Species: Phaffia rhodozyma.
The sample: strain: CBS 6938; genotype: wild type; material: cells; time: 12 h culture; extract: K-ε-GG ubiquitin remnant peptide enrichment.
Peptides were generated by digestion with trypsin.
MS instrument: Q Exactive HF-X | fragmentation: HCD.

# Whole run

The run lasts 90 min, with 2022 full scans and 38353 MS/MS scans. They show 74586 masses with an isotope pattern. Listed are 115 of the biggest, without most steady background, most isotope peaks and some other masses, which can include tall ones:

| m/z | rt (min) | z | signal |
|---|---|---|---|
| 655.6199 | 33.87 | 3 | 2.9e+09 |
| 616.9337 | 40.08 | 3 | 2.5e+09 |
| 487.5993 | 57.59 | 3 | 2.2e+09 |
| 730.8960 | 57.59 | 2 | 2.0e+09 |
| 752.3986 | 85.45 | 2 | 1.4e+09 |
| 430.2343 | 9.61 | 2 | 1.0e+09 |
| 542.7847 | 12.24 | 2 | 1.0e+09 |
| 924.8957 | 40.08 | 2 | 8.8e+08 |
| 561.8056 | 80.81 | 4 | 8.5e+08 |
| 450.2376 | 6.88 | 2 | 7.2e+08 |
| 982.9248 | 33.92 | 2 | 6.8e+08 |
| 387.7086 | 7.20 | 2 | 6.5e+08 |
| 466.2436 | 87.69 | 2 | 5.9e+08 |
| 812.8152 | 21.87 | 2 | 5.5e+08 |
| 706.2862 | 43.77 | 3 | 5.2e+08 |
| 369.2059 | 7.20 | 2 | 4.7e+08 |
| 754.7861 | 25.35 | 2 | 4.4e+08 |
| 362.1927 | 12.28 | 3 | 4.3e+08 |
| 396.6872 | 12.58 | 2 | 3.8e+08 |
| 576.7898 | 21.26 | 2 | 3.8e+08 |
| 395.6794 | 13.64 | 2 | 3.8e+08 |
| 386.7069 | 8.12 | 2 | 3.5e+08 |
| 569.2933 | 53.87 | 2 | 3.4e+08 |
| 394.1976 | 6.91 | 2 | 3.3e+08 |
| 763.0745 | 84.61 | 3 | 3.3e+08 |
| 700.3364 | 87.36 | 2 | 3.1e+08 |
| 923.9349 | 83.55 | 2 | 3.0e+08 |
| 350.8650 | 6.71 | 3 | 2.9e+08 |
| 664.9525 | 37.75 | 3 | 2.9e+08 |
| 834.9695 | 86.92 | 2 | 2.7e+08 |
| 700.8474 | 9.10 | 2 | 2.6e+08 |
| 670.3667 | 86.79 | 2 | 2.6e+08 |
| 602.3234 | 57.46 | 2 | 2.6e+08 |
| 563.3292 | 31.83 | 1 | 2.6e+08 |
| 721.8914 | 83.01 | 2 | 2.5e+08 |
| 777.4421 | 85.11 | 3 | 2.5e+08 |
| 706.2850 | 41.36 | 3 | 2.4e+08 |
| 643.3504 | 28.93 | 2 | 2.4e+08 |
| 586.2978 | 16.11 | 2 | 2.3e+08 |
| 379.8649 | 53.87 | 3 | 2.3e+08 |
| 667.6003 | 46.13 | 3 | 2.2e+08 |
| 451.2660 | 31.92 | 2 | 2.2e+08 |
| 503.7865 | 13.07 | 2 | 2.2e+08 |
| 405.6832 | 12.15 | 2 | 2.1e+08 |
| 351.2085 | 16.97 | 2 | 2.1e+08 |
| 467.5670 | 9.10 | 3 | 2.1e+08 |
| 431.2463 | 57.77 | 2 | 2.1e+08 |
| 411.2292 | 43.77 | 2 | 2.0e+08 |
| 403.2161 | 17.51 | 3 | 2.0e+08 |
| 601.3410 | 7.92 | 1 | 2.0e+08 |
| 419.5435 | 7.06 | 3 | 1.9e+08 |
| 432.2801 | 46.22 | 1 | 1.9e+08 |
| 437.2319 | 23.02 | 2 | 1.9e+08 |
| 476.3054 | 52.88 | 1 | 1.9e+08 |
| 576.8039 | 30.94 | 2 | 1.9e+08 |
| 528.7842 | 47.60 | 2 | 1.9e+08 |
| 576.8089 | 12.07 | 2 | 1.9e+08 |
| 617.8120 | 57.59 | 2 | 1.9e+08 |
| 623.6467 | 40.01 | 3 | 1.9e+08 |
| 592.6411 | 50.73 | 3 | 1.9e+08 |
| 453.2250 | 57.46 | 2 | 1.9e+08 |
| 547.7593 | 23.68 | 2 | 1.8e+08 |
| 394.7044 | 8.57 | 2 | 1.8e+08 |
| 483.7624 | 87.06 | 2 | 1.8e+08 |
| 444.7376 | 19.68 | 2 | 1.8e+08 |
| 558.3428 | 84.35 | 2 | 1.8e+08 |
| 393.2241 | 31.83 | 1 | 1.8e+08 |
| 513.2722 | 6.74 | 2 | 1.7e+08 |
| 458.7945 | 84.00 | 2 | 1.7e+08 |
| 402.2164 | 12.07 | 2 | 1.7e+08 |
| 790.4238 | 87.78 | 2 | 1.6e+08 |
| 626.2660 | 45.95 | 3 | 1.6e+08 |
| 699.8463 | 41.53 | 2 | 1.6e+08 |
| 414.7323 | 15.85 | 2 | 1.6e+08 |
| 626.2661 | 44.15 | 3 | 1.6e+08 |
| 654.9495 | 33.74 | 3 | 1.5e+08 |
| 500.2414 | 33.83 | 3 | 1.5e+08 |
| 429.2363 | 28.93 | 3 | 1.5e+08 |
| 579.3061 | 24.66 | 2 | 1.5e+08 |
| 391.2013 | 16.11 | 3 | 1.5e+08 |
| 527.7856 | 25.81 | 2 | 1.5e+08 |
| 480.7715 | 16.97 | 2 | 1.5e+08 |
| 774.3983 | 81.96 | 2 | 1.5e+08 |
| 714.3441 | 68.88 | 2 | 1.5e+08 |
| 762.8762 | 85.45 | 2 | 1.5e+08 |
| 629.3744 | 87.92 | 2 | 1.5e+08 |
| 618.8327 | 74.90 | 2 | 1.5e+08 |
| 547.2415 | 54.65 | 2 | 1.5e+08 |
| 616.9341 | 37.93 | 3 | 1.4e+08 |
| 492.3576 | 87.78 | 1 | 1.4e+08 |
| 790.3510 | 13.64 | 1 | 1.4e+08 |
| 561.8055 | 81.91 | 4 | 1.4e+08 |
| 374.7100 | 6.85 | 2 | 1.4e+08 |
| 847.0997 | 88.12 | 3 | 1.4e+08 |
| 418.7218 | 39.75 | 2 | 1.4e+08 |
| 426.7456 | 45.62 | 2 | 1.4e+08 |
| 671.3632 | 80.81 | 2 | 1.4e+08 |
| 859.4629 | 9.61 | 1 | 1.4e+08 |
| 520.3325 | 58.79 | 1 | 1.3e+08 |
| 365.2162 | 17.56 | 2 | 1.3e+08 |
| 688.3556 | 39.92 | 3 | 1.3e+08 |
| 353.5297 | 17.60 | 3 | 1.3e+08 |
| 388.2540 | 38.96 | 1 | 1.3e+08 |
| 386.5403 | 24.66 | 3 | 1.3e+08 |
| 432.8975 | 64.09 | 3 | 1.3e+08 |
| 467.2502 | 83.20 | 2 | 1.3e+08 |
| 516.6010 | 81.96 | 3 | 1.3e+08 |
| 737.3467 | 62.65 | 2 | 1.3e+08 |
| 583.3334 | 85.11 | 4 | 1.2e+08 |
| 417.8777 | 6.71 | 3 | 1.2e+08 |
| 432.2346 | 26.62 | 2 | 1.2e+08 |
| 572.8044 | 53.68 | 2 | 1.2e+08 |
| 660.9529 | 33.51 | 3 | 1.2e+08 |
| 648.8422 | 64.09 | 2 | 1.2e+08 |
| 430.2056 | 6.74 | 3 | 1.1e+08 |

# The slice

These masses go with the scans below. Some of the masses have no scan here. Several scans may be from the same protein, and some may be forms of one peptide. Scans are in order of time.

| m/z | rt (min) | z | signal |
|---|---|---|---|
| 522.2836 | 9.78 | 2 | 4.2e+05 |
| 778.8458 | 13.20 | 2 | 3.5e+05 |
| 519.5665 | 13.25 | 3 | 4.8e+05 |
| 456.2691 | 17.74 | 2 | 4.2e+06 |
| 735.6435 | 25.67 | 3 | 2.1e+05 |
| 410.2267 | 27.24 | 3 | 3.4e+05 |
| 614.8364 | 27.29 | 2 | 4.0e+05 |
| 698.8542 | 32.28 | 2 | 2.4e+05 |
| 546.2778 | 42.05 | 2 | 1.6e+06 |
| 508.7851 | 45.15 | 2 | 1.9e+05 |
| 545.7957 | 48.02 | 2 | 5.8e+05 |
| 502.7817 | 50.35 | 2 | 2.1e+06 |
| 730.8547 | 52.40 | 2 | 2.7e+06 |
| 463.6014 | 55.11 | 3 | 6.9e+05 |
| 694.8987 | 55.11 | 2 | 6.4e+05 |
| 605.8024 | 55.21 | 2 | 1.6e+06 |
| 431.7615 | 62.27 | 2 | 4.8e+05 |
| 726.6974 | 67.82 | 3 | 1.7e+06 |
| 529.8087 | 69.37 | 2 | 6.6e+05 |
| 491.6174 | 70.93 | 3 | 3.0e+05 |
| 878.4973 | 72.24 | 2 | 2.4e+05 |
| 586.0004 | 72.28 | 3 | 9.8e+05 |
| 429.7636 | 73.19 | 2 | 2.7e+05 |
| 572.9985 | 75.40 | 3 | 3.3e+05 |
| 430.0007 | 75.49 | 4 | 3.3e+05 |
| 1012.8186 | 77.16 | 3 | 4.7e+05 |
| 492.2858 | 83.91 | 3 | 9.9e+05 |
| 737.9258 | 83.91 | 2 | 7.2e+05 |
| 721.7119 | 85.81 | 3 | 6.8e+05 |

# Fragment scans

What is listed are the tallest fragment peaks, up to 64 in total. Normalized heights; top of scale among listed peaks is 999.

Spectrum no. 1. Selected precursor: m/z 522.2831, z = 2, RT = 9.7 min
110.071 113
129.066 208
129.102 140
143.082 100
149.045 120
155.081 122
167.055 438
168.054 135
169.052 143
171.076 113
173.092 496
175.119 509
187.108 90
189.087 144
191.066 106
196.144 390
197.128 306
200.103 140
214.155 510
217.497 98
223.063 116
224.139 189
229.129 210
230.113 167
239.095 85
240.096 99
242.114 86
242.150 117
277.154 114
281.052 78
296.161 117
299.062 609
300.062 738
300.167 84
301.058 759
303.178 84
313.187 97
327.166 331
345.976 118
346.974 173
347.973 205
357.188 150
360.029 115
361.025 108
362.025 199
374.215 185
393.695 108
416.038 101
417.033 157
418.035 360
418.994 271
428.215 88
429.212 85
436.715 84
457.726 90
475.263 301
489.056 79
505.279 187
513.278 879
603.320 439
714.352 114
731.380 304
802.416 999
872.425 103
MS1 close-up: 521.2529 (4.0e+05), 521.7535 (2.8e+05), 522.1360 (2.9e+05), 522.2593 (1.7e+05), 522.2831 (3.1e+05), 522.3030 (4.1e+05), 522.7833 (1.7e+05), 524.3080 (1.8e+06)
Plausible peptides:
  QIAQQTAQR: 99%
Source protein: Prohibitin (A0A0F7SSM4, Phaffia rhodozyma)
Ion assignments: y1 at 175.119, a2 at 214.155, b2-H2O at 224.139, y4-H2O^2 at 229.129, b2 at 242.150, b3-NH3 at 296.161, y2 at 303.178, b3 at 313.187, y3-NH3 at 357.188, y3 at 374.215, internal AQQT at 429.212, y4 at 475.263, precursor-H2O^2 at 513.278, y5 at 603.320, y6-NH3 at 714.352, y6 at 731.380, y7 at 802.416

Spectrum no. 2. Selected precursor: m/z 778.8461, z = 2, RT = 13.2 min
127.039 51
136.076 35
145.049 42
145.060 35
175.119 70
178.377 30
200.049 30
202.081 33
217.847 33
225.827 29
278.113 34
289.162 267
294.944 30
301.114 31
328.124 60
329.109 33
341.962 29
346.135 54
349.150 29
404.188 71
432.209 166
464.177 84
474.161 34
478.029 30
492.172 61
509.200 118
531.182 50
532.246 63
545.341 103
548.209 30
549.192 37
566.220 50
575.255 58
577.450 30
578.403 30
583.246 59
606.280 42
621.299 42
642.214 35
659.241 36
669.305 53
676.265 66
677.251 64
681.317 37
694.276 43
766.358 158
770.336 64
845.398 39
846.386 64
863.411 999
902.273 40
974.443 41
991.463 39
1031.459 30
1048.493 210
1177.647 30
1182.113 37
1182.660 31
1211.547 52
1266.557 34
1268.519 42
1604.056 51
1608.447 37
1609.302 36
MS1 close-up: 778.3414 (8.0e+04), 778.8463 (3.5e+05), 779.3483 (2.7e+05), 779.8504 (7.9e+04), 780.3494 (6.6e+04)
Plausible peptides:
  SGSNYGQPPHQDNR: 99%
Source protein: Branchpoint-bridging protein (A0A0F7SFV0, Phaffia rhodozyma)
Ion assignments: imm. Y at 136.076, b2 at 145.060, y1 at 175.119, internal SN at 202.081, internal NY at 278.113, y2 at 289.162, b4-H2O at 328.124, b4-NH3 at 329.109, b4 at 346.135, internal YGQ at 349.150, y3 at 404.188, y7^2 at 432.209, b5-NH3 at 492.172, b5 at 509.200, y4 at 532.246, b6-H2O at 548.209, b6-NH3 at 549.192, b6 at 566.220, internal PPHQD at 575.255, y10^2 at 606.280, y5 at 669.305, b7-H2O at 676.265, b7-NH3 at 677.251, b7 at 694.276, y6 at 766.358, precursor-NH3^2 at 770.336, y7-H2O at 845.398, y7-NH3 at 846.386, y7 at 863.411, y8-NH3 at 974.443, y8 at 991.463, y9-NH3 at 1031.459, y9 at 1048.493, y10 at 1211.547, b12 at 1268.519

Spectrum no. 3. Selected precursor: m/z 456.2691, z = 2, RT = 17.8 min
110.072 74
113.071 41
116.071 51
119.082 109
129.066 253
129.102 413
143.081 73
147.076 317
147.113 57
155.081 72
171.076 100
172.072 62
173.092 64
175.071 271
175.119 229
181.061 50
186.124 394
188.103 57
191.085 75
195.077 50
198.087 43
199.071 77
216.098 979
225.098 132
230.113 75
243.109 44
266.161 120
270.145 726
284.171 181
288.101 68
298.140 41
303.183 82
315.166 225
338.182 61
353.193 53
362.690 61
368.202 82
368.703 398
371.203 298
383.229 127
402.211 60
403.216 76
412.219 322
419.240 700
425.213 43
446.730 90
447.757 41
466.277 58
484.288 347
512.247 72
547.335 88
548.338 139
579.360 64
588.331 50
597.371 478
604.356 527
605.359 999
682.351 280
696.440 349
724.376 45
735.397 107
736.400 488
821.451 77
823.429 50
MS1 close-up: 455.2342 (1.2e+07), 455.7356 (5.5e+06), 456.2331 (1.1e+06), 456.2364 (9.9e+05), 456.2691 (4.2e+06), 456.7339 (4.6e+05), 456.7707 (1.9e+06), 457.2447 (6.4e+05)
Plausible peptides:
  TNVLISHK: 99%
Source protein: Glycosyltransferase AER61, uncharacterized (A0A0F7SK97, Phaffia rhodozyma)
Ion assignments: imm. H at 110.072, y1-H2O at 129.102, y1 at 147.113, a2 at 188.103, b2-H2O at 198.087, b2-NH3 at 199.071, b2 at 216.098, y2-H2O at 266.161, y2 at 284.171, b3-NH3 at 298.140, b3 at 315.166, internal ISH at 338.182, y3-H2O at 353.193, y3 at 371.203, precursor-NH3^2 at 447.757, y4-H2O at 466.277, y4 at 484.288, y5-H2O at 579.360, y5 at 597.371, y6 at 696.440
Likely also present: SSMGKPFR [z=2] - b2 at 175.071, y1 at 175.119, y3 at 419.240, y4 at 547.335, y5 at 604.356, y6 at 735.397

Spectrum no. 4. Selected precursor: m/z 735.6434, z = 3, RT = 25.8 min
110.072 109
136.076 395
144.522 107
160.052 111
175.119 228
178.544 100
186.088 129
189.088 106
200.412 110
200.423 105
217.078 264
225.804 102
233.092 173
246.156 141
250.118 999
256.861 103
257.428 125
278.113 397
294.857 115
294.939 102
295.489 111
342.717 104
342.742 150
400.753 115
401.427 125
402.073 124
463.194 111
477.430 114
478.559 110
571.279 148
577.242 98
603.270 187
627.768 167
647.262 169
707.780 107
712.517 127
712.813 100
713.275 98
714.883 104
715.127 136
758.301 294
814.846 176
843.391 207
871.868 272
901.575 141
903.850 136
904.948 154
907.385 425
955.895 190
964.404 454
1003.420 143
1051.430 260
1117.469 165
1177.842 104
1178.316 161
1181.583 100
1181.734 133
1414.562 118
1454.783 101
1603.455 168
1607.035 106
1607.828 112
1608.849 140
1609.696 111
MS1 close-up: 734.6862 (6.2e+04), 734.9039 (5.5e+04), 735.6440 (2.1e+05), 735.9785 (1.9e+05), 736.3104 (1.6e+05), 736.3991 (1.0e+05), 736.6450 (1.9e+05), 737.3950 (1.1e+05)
Plausible peptides:
  NYNANITC(cam)HNC(cam)GSQGHMAR: 99%
Source protein: Branchpoint-bridging protein (A0A0F7SFV0, Phaffia rhodozyma)
Ion assignments: imm. H at 110.072, imm. Y at 136.076, y1 at 175.119, internal NA at 186.088, y2 at 246.156, a2 at 250.118, b2 at 278.113, b4 at 463.194, y5 at 571.279, b5 at 577.242, y11^2 at 627.768, y12^2 at 707.780, y13^2 at 758.301, y14^2 at 814.846, y8 at 843.391, y15^2 at 871.868, y16^2 at 907.385, y17-NH3^2 at 955.895, y17^2 at 964.404, y9 at 1003.420, y10 at 1117.469, y12 at 1414.562

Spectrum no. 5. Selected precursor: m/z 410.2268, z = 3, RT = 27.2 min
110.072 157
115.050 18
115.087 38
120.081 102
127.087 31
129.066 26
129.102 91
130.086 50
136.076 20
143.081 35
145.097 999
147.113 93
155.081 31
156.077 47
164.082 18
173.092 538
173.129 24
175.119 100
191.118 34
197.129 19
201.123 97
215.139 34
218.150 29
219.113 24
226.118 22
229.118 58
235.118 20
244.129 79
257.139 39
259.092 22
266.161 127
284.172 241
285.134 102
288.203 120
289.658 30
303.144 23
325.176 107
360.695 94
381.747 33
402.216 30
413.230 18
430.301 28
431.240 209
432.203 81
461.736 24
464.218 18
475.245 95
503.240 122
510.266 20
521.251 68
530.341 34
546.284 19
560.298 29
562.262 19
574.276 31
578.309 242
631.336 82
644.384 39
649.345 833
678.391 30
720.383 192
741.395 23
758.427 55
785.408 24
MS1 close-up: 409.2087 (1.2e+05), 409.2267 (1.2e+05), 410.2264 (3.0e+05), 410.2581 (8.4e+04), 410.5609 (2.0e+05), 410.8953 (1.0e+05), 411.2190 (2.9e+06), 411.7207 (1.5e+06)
Plausible peptides:
  VEEINNK(gg)LR: 90%
Source protein: Branchpoint-bridging protein (A0A0F7SFV0, Phaffia rhodozyma)
Ion assignments: y1 at 175.119, a2 at 201.123, b2 at 229.118, y2 at 288.203, y3 at 530.341, y4 at 644.384, y5-NH3 at 741.395, y5 at 758.427
Likely also present: TAAFFHK [z=2] - y1 at 147.113, b2 at 173.092, b3 at 244.129, y2 at 284.172, y3 at 431.240, y4 at 578.309, y5 at 649.345, y6 at 720.383

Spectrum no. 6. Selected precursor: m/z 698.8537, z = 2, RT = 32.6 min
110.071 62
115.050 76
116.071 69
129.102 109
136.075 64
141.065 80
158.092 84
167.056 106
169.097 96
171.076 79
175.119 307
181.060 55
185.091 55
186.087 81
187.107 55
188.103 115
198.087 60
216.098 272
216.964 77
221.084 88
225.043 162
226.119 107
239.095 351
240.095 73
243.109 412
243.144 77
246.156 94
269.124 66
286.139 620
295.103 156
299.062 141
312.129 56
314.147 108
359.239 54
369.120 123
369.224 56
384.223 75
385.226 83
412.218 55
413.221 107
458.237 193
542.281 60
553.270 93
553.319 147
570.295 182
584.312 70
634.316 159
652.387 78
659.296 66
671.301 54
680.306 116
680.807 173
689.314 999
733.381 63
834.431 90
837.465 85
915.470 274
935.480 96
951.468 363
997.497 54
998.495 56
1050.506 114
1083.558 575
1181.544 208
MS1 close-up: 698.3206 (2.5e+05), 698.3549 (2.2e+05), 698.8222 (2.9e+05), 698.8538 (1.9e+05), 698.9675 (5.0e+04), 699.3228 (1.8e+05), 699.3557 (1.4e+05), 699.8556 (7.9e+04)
Plausible peptides:
  GGQAPAPAYGASPPR: 99%
Source protein: Branchpoint-bridging protein (A0A0F7SFV0, Phaffia rhodozyma)
Ion assignments: b2 at 115.050, imm. Y at 136.075, y1-NH3 at 158.092, y1 at 175.119, internal GAS-H2O at 198.087, internal GAS at 216.098, b3 at 243.109, b4 at 314.147, y3 at 369.224, y9^2 at 458.237, y11^2 at 542.281, y6 at 584.312, y9 at 915.470, y11 at 1083.558

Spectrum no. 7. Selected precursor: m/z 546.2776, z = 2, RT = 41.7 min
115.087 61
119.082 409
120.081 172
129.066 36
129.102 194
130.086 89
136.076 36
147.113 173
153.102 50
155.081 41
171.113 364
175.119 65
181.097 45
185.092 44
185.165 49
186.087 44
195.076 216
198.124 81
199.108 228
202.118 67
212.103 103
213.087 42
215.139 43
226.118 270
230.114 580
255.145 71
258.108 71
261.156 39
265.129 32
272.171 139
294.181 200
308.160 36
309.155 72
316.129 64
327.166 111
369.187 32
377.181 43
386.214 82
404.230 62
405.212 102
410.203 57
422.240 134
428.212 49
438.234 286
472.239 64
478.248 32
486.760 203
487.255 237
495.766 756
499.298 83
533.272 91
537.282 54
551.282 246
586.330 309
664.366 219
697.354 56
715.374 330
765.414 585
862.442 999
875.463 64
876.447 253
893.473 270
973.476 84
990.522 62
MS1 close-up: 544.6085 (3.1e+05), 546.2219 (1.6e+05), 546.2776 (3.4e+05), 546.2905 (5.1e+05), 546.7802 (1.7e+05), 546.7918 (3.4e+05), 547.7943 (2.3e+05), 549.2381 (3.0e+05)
Plausible peptides:
  TQFESLNPR: 99%
Source protein: acyl-CoA oxidase (A0A0F7ST84, Phaffia rhodozyma)
Ion assignments: imm. F at 120.081, y1 at 175.119, a2 at 202.118, b2-H2O at 212.103, b2-NH3 at 213.087, b2 at 230.114, y2-NH3 at 255.145, y2 at 272.171, y3-NH3 at 369.187, b3 at 377.181, y3 at 386.214, y4 at 499.298, y5 at 586.330, y6 at 715.374, y7 at 862.442, y8-NH3 at 973.476

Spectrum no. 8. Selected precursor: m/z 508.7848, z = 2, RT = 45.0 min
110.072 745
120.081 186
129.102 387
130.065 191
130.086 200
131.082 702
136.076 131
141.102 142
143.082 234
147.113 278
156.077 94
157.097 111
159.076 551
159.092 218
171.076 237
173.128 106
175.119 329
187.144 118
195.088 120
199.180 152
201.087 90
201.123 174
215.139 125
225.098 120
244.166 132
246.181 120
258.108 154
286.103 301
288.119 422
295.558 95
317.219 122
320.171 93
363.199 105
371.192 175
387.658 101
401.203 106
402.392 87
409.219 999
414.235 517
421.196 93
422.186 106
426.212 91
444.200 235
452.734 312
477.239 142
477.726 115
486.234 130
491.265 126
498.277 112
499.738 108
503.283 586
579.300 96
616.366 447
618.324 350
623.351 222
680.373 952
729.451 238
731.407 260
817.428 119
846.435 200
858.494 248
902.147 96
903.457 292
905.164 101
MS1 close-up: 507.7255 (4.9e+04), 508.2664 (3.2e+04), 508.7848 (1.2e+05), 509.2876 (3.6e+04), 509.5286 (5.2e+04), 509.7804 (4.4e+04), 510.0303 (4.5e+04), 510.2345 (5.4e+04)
Plausible peptides:
  SAELIGEAVK: 99%
Source protein: Prohibitin (A0A0F7SSM4, Phaffia rhodozyma)
Ion assignments: y1-H2O at 129.102, y1-NH3 at 130.086, a2 at 131.082, y1 at 147.113, b2 at 159.076, y2 at 246.181, internal GEA at 258.108, b3 at 288.119, y3 at 317.219, internal IGEA at 371.192, b4 at 401.203, y5 at 503.283, y6 at 616.366, y7 at 729.451, y8 at 858.494

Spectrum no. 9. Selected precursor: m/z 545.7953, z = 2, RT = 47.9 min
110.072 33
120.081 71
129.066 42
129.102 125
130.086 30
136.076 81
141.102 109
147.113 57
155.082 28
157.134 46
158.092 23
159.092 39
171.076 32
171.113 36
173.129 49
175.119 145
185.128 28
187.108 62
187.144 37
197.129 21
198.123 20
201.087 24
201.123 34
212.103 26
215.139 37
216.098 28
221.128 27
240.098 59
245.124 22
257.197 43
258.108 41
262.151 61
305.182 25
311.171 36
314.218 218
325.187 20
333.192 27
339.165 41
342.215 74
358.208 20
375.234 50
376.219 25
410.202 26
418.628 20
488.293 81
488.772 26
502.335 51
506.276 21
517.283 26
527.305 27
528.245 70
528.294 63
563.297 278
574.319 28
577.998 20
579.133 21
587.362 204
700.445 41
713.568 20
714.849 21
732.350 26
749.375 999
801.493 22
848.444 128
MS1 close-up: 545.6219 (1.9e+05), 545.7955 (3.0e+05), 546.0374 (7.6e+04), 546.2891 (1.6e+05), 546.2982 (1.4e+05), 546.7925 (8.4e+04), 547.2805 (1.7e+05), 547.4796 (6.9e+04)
Plausible peptides:
  K(gg)VWGMISR: 99%
Source protein: Mitochondrial substrate/solute carrier (A0A0F7SQU8, Phaffia rhodozyma)
Ion assignments: y1-NH3 at 158.092, imm. W at 159.092, internal IS-CO at 173.129, y1 at 175.119, internal IS at 201.123, y2-NH3 at 245.124, y2 at 262.151, a2 at 314.218, b2-NH3 at 325.187, b2 at 342.215, y3-NH3 at 358.208, y3 at 375.234, y4 at 506.276, b3 at 528.294, y5 at 563.297, y6-NH3 at 732.350, y6 at 749.375, y7 at 848.444

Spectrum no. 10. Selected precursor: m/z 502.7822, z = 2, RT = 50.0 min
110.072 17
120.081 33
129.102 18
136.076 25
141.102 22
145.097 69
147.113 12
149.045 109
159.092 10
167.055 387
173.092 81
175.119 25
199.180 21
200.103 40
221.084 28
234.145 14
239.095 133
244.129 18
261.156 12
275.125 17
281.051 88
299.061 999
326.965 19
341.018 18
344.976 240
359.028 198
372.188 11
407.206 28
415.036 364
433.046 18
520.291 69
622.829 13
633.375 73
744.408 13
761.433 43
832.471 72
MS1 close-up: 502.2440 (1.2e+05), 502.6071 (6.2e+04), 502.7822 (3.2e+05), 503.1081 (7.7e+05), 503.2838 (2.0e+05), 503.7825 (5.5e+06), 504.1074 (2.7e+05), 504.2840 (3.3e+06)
Plausible peptides:
  TAAQIITMR: 90%
Source protein: Prohibitin (A0A0F7SSM4, Phaffia rhodozyma)
Ion assignments: a2 at 145.097, b2 at 173.092, y1 at 175.119, b3 at 244.129, b4 at 372.188, y3 at 407.206, y4 at 520.291, y5 at 633.375, y6-NH3 at 744.408, y6 at 761.433, y7 at 832.471

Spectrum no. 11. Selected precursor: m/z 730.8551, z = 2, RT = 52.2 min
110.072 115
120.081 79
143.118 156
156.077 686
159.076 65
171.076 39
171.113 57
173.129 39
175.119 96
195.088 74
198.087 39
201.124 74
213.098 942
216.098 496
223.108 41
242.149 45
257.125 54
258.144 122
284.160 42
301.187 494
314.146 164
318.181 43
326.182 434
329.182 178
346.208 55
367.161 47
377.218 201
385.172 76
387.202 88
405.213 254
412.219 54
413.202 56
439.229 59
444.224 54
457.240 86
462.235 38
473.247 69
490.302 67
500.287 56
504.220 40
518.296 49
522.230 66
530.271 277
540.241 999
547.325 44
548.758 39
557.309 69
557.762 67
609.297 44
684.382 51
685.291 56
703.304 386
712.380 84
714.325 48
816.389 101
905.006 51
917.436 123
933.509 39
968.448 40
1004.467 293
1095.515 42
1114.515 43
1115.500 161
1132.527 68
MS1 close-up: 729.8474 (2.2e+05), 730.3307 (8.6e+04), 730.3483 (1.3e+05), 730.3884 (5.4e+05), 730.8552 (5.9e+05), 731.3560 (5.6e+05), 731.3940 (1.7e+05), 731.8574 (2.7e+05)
Plausible peptides:
  TGGIQSTIYPEGTH: 99%
Source protein: Prohibitin (A0A0F7SSM4, Phaffia rhodozyma)
Ion assignments: imm. H at 110.072, internal GI-CO at 143.118, y1 at 156.077, b2 at 159.076, internal GI at 171.113, b3-H2O at 198.087, b3 at 216.098, internal IQ at 242.149, y2 at 257.125, a4 at 301.187, y3 at 314.146, b4 at 329.182, internal PEGT at 385.172, b5-H2O at 439.229, b5 at 457.240, y5-H2O at 522.230, y5 at 540.241, y10-H2O^2 at 557.762, y6-H2O at 685.291, y6 at 703.304, y7 at 816.389, y8 at 917.436, y9 at 1004.467, y10-H2O at 1114.515, y10-NH3 at 1115.500, y10 at 1132.527

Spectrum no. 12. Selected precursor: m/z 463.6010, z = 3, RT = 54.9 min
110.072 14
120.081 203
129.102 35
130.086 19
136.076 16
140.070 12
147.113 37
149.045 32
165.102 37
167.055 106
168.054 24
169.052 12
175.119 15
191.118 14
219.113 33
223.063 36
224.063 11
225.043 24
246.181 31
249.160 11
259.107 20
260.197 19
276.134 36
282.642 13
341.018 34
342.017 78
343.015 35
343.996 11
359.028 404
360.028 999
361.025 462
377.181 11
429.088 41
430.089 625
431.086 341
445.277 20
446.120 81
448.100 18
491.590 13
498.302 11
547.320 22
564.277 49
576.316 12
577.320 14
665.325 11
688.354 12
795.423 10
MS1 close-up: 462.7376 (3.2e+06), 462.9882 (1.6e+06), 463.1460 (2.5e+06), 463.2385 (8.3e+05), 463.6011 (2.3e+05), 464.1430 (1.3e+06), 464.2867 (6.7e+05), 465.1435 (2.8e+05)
Plausible peptides:
  AAK(gg)IILTPYER: 90%
Source protein: Mitochondrial substrate/solute carrier (A0A0F7SQU8, Phaffia rhodozyma)
Ion assignments: imm. Y at 136.076, y1 at 175.119, y4^2 at 282.642, b4 at 498.302, y4 at 564.277, y5 at 665.325

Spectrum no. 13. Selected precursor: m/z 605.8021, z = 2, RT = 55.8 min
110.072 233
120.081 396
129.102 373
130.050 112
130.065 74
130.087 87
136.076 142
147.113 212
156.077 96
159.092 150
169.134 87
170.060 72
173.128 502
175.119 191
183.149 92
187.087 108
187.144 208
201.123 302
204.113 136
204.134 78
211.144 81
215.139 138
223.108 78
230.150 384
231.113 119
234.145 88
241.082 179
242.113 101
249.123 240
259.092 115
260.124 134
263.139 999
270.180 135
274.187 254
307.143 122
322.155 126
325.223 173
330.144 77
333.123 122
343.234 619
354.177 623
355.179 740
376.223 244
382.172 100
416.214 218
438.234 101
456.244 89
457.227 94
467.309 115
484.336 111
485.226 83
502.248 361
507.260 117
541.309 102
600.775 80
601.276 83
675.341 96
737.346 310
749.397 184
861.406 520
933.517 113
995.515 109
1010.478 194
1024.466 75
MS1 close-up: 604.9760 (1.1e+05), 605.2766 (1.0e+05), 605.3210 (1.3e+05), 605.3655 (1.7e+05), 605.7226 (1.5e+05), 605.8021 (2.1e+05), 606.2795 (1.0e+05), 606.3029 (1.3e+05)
Plausible peptides:
  SLSSVSFSPDGK: 90%
Source protein: acyl-CoA oxidase (A0A0F7ST84, Phaffia rhodozyma)
Ion assignments: imm. F at 120.081, y1-H2O at 129.102, y1-NH3 at 130.087, y1 at 147.113, a2 at 173.128, b2 at 201.123, y2 at 204.134, y4 at 416.214, b5-H2O at 456.244, y7 at 737.346, y10 at 1010.478

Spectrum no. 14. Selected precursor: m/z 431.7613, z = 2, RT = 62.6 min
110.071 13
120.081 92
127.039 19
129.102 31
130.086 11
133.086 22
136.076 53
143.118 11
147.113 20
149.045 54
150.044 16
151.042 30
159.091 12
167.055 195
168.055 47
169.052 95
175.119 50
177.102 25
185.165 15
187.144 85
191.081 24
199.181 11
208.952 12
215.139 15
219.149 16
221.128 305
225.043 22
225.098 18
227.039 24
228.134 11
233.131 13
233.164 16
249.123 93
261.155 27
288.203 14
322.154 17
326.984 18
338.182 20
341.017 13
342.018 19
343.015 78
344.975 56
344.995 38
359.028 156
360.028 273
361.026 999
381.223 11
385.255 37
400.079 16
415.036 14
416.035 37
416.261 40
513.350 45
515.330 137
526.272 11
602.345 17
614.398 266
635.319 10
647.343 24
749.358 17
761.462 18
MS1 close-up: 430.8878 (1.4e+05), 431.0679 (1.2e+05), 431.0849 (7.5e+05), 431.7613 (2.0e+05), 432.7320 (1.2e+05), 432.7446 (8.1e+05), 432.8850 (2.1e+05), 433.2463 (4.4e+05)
Plausible peptides:
  TFVVQLR: 99%
Source protein: acyl-CoA oxidase (A0A0F7ST84, Phaffia rhodozyma)
Ion assignments: imm. F at 120.081, y1 at 175.119, a2 at 221.128, b2 at 249.123, y2 at 288.203, y3 at 416.261, y4 at 515.330, y5 at 614.398, y6 at 761.462

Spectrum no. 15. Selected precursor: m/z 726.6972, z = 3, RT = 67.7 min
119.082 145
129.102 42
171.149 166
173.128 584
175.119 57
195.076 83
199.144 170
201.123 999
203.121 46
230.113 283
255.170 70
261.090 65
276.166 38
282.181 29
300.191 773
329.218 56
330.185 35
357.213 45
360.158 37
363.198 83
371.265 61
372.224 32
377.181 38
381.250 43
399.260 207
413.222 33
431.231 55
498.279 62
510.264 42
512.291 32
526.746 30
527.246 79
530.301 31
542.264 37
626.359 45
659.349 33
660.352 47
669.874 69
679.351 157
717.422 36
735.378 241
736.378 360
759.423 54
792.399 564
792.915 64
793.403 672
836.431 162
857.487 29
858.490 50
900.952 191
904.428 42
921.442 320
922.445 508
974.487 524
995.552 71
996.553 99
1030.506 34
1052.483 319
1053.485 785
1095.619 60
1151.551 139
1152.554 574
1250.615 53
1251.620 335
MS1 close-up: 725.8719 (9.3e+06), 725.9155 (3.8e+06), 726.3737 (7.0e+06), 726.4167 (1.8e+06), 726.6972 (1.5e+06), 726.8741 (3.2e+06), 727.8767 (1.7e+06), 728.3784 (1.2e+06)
Plausible peptides:
  TQFESLNPRPQWATASTSR picked at isotope +1: 90%
Source protein: acyl-CoA oxidase (A0A0F7ST84, Phaffia rhodozyma)
Ion assignments: y1 at 175.119, b2 at 230.113, b3-NH3 at 360.158, y3 at 363.198, b3 at 377.181, y12^2 at 679.351, y13^2 at 736.378, y14^2 at 792.915, y15^2 at 836.431, y16^2 at 900.952, y17^2 at 974.487

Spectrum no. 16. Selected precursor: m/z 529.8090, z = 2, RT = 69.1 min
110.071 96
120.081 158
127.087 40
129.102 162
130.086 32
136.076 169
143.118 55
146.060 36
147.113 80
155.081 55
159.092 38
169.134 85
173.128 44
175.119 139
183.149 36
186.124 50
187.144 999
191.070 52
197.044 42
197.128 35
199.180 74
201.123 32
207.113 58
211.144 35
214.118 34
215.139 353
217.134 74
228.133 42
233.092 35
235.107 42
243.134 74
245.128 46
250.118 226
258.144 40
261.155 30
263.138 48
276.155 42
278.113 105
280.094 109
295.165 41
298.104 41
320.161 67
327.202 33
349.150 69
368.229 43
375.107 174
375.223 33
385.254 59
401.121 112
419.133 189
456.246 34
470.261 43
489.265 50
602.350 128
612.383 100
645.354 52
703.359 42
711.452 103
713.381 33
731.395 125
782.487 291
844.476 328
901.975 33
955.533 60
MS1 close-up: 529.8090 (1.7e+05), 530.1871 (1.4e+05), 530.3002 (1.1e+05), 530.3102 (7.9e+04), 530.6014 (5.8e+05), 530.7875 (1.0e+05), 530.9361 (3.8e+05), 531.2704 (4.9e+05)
Plausible peptides:
  TLLELNVEK: 99%
Source protein: acyl-CoA oxidase (A0A0F7ST84, Phaffia rhodozyma)
Ion assignments: y1-H2O at 129.102, y1-NH3 at 130.086, y1 at 147.113, a2 at 187.144, b2-H2O at 197.128, b2 at 215.139, y2-H2O at 258.144, y2 at 276.155, internal LNV at 327.202, y3 at 375.223, internal ELNV at 456.246, internal LELN at 470.261, y4 at 489.265, y5 at 602.350, y6-H2O at 713.381, y6 at 731.395, y7 at 844.476

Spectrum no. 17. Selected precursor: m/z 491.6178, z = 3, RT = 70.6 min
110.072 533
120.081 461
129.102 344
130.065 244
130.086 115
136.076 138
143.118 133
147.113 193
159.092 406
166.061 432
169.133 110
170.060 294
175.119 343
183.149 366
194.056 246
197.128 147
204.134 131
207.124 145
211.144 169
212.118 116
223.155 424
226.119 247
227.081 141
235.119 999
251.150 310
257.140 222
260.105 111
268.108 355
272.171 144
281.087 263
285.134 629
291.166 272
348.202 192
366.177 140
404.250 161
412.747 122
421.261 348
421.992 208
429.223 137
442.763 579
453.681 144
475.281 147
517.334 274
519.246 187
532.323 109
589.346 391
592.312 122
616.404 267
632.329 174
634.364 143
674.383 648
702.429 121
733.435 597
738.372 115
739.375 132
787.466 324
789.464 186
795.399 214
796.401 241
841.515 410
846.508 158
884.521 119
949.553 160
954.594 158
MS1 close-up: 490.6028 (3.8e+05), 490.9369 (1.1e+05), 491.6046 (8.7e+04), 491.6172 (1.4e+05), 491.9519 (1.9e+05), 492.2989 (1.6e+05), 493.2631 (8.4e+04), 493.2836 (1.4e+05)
Plausible peptides:
  FHPHLPQVLLSGK: 99%
Source protein: acyl-CoA oxidase (A0A0F7ST84, Phaffia rhodozyma)
Ion assignments: imm. H at 110.072, imm. F at 120.081, y1-H2O at 129.102, y1-NH3 at 130.086, y1 at 147.113, y2 at 204.134, a2 at 257.140, b2 at 285.134, y3 at 291.166, internal PHL at 348.202, y4 at 404.250, y8-NH3^2 at 412.747, y8^2 at 421.261, b7^2 at 429.223, y5 at 517.334, b4 at 519.246, y6 at 616.404, b5 at 632.329, y8 at 841.515, y9 at 954.594

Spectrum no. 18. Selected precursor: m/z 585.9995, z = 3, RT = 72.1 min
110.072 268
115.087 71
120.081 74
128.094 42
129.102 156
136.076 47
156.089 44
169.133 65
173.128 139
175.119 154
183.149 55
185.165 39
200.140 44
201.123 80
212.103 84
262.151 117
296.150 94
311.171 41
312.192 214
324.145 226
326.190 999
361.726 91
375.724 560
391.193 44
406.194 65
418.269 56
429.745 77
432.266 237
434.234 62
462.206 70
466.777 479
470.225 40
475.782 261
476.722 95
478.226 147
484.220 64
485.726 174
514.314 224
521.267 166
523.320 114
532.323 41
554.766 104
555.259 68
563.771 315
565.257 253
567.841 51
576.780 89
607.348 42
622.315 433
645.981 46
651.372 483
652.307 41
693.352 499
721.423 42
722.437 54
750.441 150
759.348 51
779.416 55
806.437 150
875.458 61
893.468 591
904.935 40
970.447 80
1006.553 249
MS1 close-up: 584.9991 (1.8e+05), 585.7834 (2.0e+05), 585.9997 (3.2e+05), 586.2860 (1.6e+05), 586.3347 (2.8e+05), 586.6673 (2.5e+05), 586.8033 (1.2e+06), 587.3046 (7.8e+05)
Plausible peptides:
  RPFLHVLSLATSTSAR: 99%
Source protein: acyl-CoA oxidase (A0A0F7ST84, Phaffia rhodozyma)
Ion assignments: imm. H at 110.072, imm. F at 120.081, internal LS-CO at 173.128, y1 at 175.119, internal LS at 201.123, b5^2 at 326.190, b6^2 at 375.724, b7^2 at 432.266, y4 at 434.234, b8-H2O^2 at 466.777, b8^2 at 475.782, b4 at 514.314, y5 at 521.267, b9-H2O^2 at 523.320, b9^2 at 532.323, b10^2 at 567.841, y6 at 622.315, b5 at 651.372, y7 at 693.352, b6 at 750.441, y8 at 806.437, y9-H2O at 875.458, y9 at 893.468, y10 at 1006.553

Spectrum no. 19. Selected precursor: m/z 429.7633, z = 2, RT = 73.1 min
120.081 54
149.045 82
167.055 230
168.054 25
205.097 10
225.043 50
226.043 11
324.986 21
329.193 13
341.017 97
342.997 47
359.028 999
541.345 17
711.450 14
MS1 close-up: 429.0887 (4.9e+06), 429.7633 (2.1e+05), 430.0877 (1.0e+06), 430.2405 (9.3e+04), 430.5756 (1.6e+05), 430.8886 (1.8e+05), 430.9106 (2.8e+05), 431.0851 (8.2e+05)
Plausible peptides:
  FGLLVGPR: 90%
Source protein: Branchpoint-bridging protein (A0A0F7SFV0, Phaffia rhodozyma)
Ion assignments: imm. F at 120.081, b2 at 205.097, y3 at 329.193, y5 at 541.345, y7 at 711.450

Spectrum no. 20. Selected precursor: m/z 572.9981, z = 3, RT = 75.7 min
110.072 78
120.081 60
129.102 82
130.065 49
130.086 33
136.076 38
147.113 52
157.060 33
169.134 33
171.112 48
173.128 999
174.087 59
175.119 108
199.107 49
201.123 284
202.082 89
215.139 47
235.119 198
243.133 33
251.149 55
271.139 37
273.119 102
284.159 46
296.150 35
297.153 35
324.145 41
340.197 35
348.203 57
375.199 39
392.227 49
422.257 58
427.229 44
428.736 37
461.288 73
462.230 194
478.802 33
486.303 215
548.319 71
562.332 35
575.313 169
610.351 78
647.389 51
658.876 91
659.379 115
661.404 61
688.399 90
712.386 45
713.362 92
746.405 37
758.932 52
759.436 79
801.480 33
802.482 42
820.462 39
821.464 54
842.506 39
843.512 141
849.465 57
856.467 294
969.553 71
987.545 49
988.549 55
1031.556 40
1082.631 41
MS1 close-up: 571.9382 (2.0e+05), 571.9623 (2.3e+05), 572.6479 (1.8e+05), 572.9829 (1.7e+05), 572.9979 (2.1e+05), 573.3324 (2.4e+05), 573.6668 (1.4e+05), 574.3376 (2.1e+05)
Plausible peptides:
  SIVTPHLLPWSPK(gg)K: 99%
Source protein: Mitochondrial substrate/solute carrier (A0A0F7SQU8, Phaffia rhodozyma)
Ion assignments: imm. H at 110.072, y1-H2O at 129.102, y1-NH3 at 130.086, y1 at 147.113, internal TP-CO at 171.112, a2 at 173.128, internal TP at 199.107, b2 at 201.123, internal PH at 235.119, internal HL at 251.149, internal PK(gg) at 340.197, internal PHL at 348.203, b8-H2O^2 at 422.257, internal SPK(gg) at 427.229, y6^2 at 428.736, internal PHLL at 461.288, y3 at 486.303, y9^2 at 610.351, y10^2 at 658.876, y10^2 M+1 at 659.379, y12^2 at 758.932, y12^2 M+1 at 759.436, b8-H2O at 843.512, y6 at 856.467, y7 at 969.553, y8 at 1082.631

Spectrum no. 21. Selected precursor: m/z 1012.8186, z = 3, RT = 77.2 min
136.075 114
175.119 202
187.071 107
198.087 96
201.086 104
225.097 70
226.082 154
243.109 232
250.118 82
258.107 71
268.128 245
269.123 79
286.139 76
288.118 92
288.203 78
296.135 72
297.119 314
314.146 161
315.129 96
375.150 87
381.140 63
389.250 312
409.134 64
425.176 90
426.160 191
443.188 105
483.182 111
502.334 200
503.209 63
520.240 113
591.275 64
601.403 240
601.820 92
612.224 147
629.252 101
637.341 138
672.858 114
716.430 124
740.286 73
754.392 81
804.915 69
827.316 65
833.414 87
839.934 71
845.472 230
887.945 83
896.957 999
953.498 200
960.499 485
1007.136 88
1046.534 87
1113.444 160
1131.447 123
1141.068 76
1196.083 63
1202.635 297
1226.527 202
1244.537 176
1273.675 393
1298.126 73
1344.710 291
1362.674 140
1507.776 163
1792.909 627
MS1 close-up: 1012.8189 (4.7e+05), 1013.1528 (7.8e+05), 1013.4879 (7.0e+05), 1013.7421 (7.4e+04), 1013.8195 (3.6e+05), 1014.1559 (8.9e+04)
Plausible peptides:
  QNAEGEQSTGEIPSTYAAK(gg)DEDVITLR: 99%
Source protein: Mitochondrial substrate/solute carrier (A0A0F7SQU8, Phaffia rhodozyma)
Ion assignments: imm. Y at 136.075, y1 at 175.119, internal EG at 187.071, internal AE at 201.086, b2-H2O at 225.097, b2-NH3 at 226.082, b2 at 243.109, internal EQ at 258.107, internal PST-H2O at 268.128, internal PST at 286.139, internal TGE at 288.118, y2 at 288.203, b3-H2O at 296.135, b3-NH3 at 297.119, b3 at 314.146, internal NAE at 315.129, internal STGE at 375.150, y3 at 389.250, b4-H2O at 425.176, b4-NH3 at 426.160, b4 at 443.188, b5-NH3 at 483.182, y4 at 502.334, internal PSTYA at 520.240, internal PSTYAA at 591.275, y5 at 601.403, y9^2 at 601.820, b6-NH3 at 612.224, b6 at 629.252, y10^2 at 637.341, y11^2 at 672.858, y6 at 716.430, b7-NH3 at 740.286, y12^2 at 754.392, y13^2 at 804.915, b8-NH3 at 827.316, y7 at 845.472, y15-H2O^2 at 887.945, y15^2 at 896.957, y16^2 at 953.498, y8 at 960.499, precursor-NH3^3 at 1007.136, y18^2 at 1046.534, b11-H2O at 1113.444, b11 at 1131.447, y21-NH3^2 at 1196.083, y9 at 1202.635, b12-H2O at 1226.527, b12 at 1244.537, y10 at 1273.675, y11 at 1344.710, y12 at 1507.776, y15 at 1792.909

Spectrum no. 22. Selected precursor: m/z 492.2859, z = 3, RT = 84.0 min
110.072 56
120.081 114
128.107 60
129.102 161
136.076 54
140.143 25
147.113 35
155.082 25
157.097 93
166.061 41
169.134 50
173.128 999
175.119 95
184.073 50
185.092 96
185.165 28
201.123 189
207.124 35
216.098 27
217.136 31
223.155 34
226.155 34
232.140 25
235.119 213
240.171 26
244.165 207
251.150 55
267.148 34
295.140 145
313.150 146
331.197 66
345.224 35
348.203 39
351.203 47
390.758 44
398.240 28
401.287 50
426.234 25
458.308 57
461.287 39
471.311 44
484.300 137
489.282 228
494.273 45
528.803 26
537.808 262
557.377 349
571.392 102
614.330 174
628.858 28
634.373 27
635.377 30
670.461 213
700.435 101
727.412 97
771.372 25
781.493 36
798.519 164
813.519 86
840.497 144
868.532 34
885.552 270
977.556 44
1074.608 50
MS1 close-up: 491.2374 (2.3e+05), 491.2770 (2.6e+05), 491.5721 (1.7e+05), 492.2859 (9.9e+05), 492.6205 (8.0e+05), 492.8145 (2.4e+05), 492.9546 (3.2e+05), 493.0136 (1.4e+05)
Against scan 20, the neutral mass is about 242.14 Da lighter. The peaks in common include scan 20's b2 and y1. Shifted by that mass, divided by the ion's charge: that scan's y3 to 244.165 (y2 here), y6 to 614.330 (y5 here), y7 to 727.412 (y6 here), y8 to 840.497 (y7 here), y9^2 to 489.282 (y8^2 here).
Plausible peptides:
  SIVTPHLLPWSPK: 99%
Source protein: Mitochondrial substrate/solute carrier (A0A0F7SQU8, Phaffia rhodozyma)
Ion assignments: imm. H at 110.072, y1-H2O at 129.102, y1 at 147.113, y3-H2O^2 at 157.097, a2 at 173.128, internal SP at 185.092, b2 at 201.123, internal PH-CO at 207.124, internal HL-CO at 223.155, y2-H2O at 226.155, internal PH at 235.119, y2 at 244.165, internal HL at 251.150, y3 at 331.197, internal PHL at 348.203, internal PHLL at 461.287, y8^2 at 489.282, y9-H2O^2 at 528.803, y9^2 at 537.808, y5 at 614.330, y11-H2O^2 at 628.858, y6 at 727.412, y7 at 840.497, y8 at 977.556, y9 at 1074.608

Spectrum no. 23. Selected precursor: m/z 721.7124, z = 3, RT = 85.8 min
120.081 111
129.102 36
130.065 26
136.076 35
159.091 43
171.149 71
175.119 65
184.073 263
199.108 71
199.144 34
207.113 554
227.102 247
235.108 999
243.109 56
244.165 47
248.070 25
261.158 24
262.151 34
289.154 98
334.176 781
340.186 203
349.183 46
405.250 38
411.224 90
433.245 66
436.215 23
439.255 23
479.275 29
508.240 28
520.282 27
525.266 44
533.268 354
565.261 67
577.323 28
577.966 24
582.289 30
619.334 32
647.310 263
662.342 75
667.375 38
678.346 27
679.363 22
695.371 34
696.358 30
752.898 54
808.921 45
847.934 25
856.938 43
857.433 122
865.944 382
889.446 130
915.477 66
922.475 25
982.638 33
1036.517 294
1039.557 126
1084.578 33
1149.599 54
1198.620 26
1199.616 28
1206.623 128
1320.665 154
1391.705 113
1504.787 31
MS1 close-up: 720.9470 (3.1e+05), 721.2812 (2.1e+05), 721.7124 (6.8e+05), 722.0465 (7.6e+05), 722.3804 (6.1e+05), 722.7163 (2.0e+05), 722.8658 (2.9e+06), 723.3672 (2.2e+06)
Plausible peptides:
  SFVVPELANGIFK(gg)NPSSSR: 99%
Source protein: Mitochondrial substrate/solute carrier (A0A0F7SQU8, Phaffia rhodozyma)
Ion assignments: imm. F at 120.081, internal VV-CO at 171.149, y1 at 175.119, internal PE-CO at 199.108, internal VV at 199.144, a2 at 207.113, internal PE at 227.102, b2 at 235.108, internal ANG at 243.109, internal IF at 261.158, y2 at 262.151, b3 at 334.176, internal PEL at 340.186, y3 at 349.183, a4 at 405.250, internal PELA at 411.224, b4 at 433.245, y4 at 436.215, internal VPEL at 439.255, internal PELAN at 525.266, y5 at 533.268, internal PELANG at 582.289, y6 at 647.310, y12^2 at 696.358, y13^2 at 752.898, y15-H2O^2 at 856.938, y15-NH3^2 at 857.433, y15^2 at 865.944, y7 at 889.446, y16^2 at 915.477, y8 at 1036.517, y9 at 1149.599, y10 at 1206.623, y11 at 1320.665, y12 at 1391.705, y13 at 1504.787

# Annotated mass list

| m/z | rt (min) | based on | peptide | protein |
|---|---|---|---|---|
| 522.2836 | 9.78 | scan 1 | QIAQQTAQR | Prohibitin (A0A0F7SSM4) |
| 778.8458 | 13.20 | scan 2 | SGSNYGQPPHQDNR | Branchpoint-bridging protein (A0A0F7SFV0) |
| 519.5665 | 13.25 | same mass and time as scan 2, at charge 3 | SGSNYGQPPHQDNR | Branchpoint-bridging protein (A0A0F7SFV0) |
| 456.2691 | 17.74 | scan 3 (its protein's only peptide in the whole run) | TNVLISHK | Glycosyltransferase AER61, uncharacterized (A0A0F7SK97) (rests on one peptide) |
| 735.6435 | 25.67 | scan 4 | NYNANITC(cam)HNC(cam)GSQGHMAR | Branchpoint-bridging protein (A0A0F7SFV0) |
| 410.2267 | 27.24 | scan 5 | VEEINNK(gg)LR | Branchpoint-bridging protein (A0A0F7SFV0) |
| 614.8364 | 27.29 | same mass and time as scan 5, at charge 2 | VEEINNK(gg)LR | Branchpoint-bridging protein (A0A0F7SFV0) |
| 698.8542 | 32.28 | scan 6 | GGQAPAPAYGASPPR | Branchpoint-bridging protein (A0A0F7SFV0) |
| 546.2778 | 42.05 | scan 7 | TQFESLNPR | acyl-CoA oxidase (A0A0F7ST84) |
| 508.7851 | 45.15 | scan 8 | SAELIGEAVK | Prohibitin (A0A0F7SSM4) |
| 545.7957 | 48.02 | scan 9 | K(gg)VWGMISR | Mitochondrial substrate/solute carrier (A0A0F7SQU8) |
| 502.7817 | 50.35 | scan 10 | TAAQIITMR | Prohibitin (A0A0F7SSM4) |
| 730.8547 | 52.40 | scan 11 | TGGIQSTIYPEGTH | Prohibitin (A0A0F7SSM4) |
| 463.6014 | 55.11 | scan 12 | AAK(gg)IILTPYER | Mitochondrial substrate/solute carrier (A0A0F7SQU8) |
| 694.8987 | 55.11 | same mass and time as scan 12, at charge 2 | AAK(gg)IILTPYER | Mitochondrial substrate/solute carrier (A0A0F7SQU8) |
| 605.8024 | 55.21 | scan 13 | SLSSVSFSPDGK | acyl-CoA oxidase (A0A0F7ST84) |
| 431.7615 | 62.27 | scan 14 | TFVVQLR | acyl-CoA oxidase (A0A0F7ST84) |
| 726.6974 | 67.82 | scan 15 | TQFESLNPRPQWATASTSR picked at isotope +1 | acyl-CoA oxidase (A0A0F7ST84) |
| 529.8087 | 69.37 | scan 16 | TLLELNVEK | acyl-CoA oxidase (A0A0F7ST84) |
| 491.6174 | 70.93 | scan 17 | FHPHLPQVLLSGK | acyl-CoA oxidase (A0A0F7ST84) |
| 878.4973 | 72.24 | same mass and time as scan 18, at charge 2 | RPFLHVLSLATSTSAR | acyl-CoA oxidase (A0A0F7ST84) |
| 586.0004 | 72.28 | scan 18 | RPFLHVLSLATSTSAR | acyl-CoA oxidase (A0A0F7ST84) |
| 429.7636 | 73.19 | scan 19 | FGLLVGPR | Branchpoint-bridging protein (A0A0F7SFV0) |
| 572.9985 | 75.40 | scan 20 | SIVTPHLLPWSPK(gg)K | Mitochondrial substrate/solute carrier (A0A0F7SQU8) |
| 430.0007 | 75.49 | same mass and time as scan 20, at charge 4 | SIVTPHLLPWSPK(gg)K | Mitochondrial substrate/solute carrier (A0A0F7SQU8) |
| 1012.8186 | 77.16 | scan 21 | QNAEGEQSTGEIPSTYAAK(gg)DEDVITLR | Mitochondrial substrate/solute carrier (A0A0F7SQU8) |
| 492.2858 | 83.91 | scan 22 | SIVTPHLLPWSPK | Mitochondrial substrate/solute carrier (A0A0F7SQU8) |
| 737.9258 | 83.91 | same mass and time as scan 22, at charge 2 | SIVTPHLLPWSPK | Mitochondrial substrate/solute carrier (A0A0F7SQU8) |
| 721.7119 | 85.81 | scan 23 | SFVVPELANGIFK(gg)NPSSSR | Mitochondrial substrate/solute carrier (A0A0F7SQU8) |

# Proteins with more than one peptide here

- Scans 1, 8, 10 and 11: 4 peptides of Prohibitin (A0A0F7SSM4, Phaffia rhodozyma). These scans cover residues 68-81, 161-169, 213-221 and 246-255 of its 301 residues.
- Scans 2, 4, 5, 6 and 19: 5 peptides of Branchpoint-bridging protein (A0A0F7SFV0, Phaffia rhodozyma). These scans cover residues 34-62, 185-193, 280-287 and 405-423 of its 662 residues.
- Scans 7, 13, 14, 15, 16, 17 and 18: 7 peptides of acyl-CoA oxidase (A0A0F7ST84, Phaffia rhodozyma). These scans cover residues 66-74, 221-239, 341-369, 384-395 and 833-839 of its 1325 residues.
- Scans 9, 12, 20, 21, 22 and 23: 6 peptides of Mitochondrial substrate/solute carrier (A0A0F7SQU8, Phaffia rhodozyma). These scans cover residues 45-52, 127-151, 183-201 and 242-268 of its 311 residues.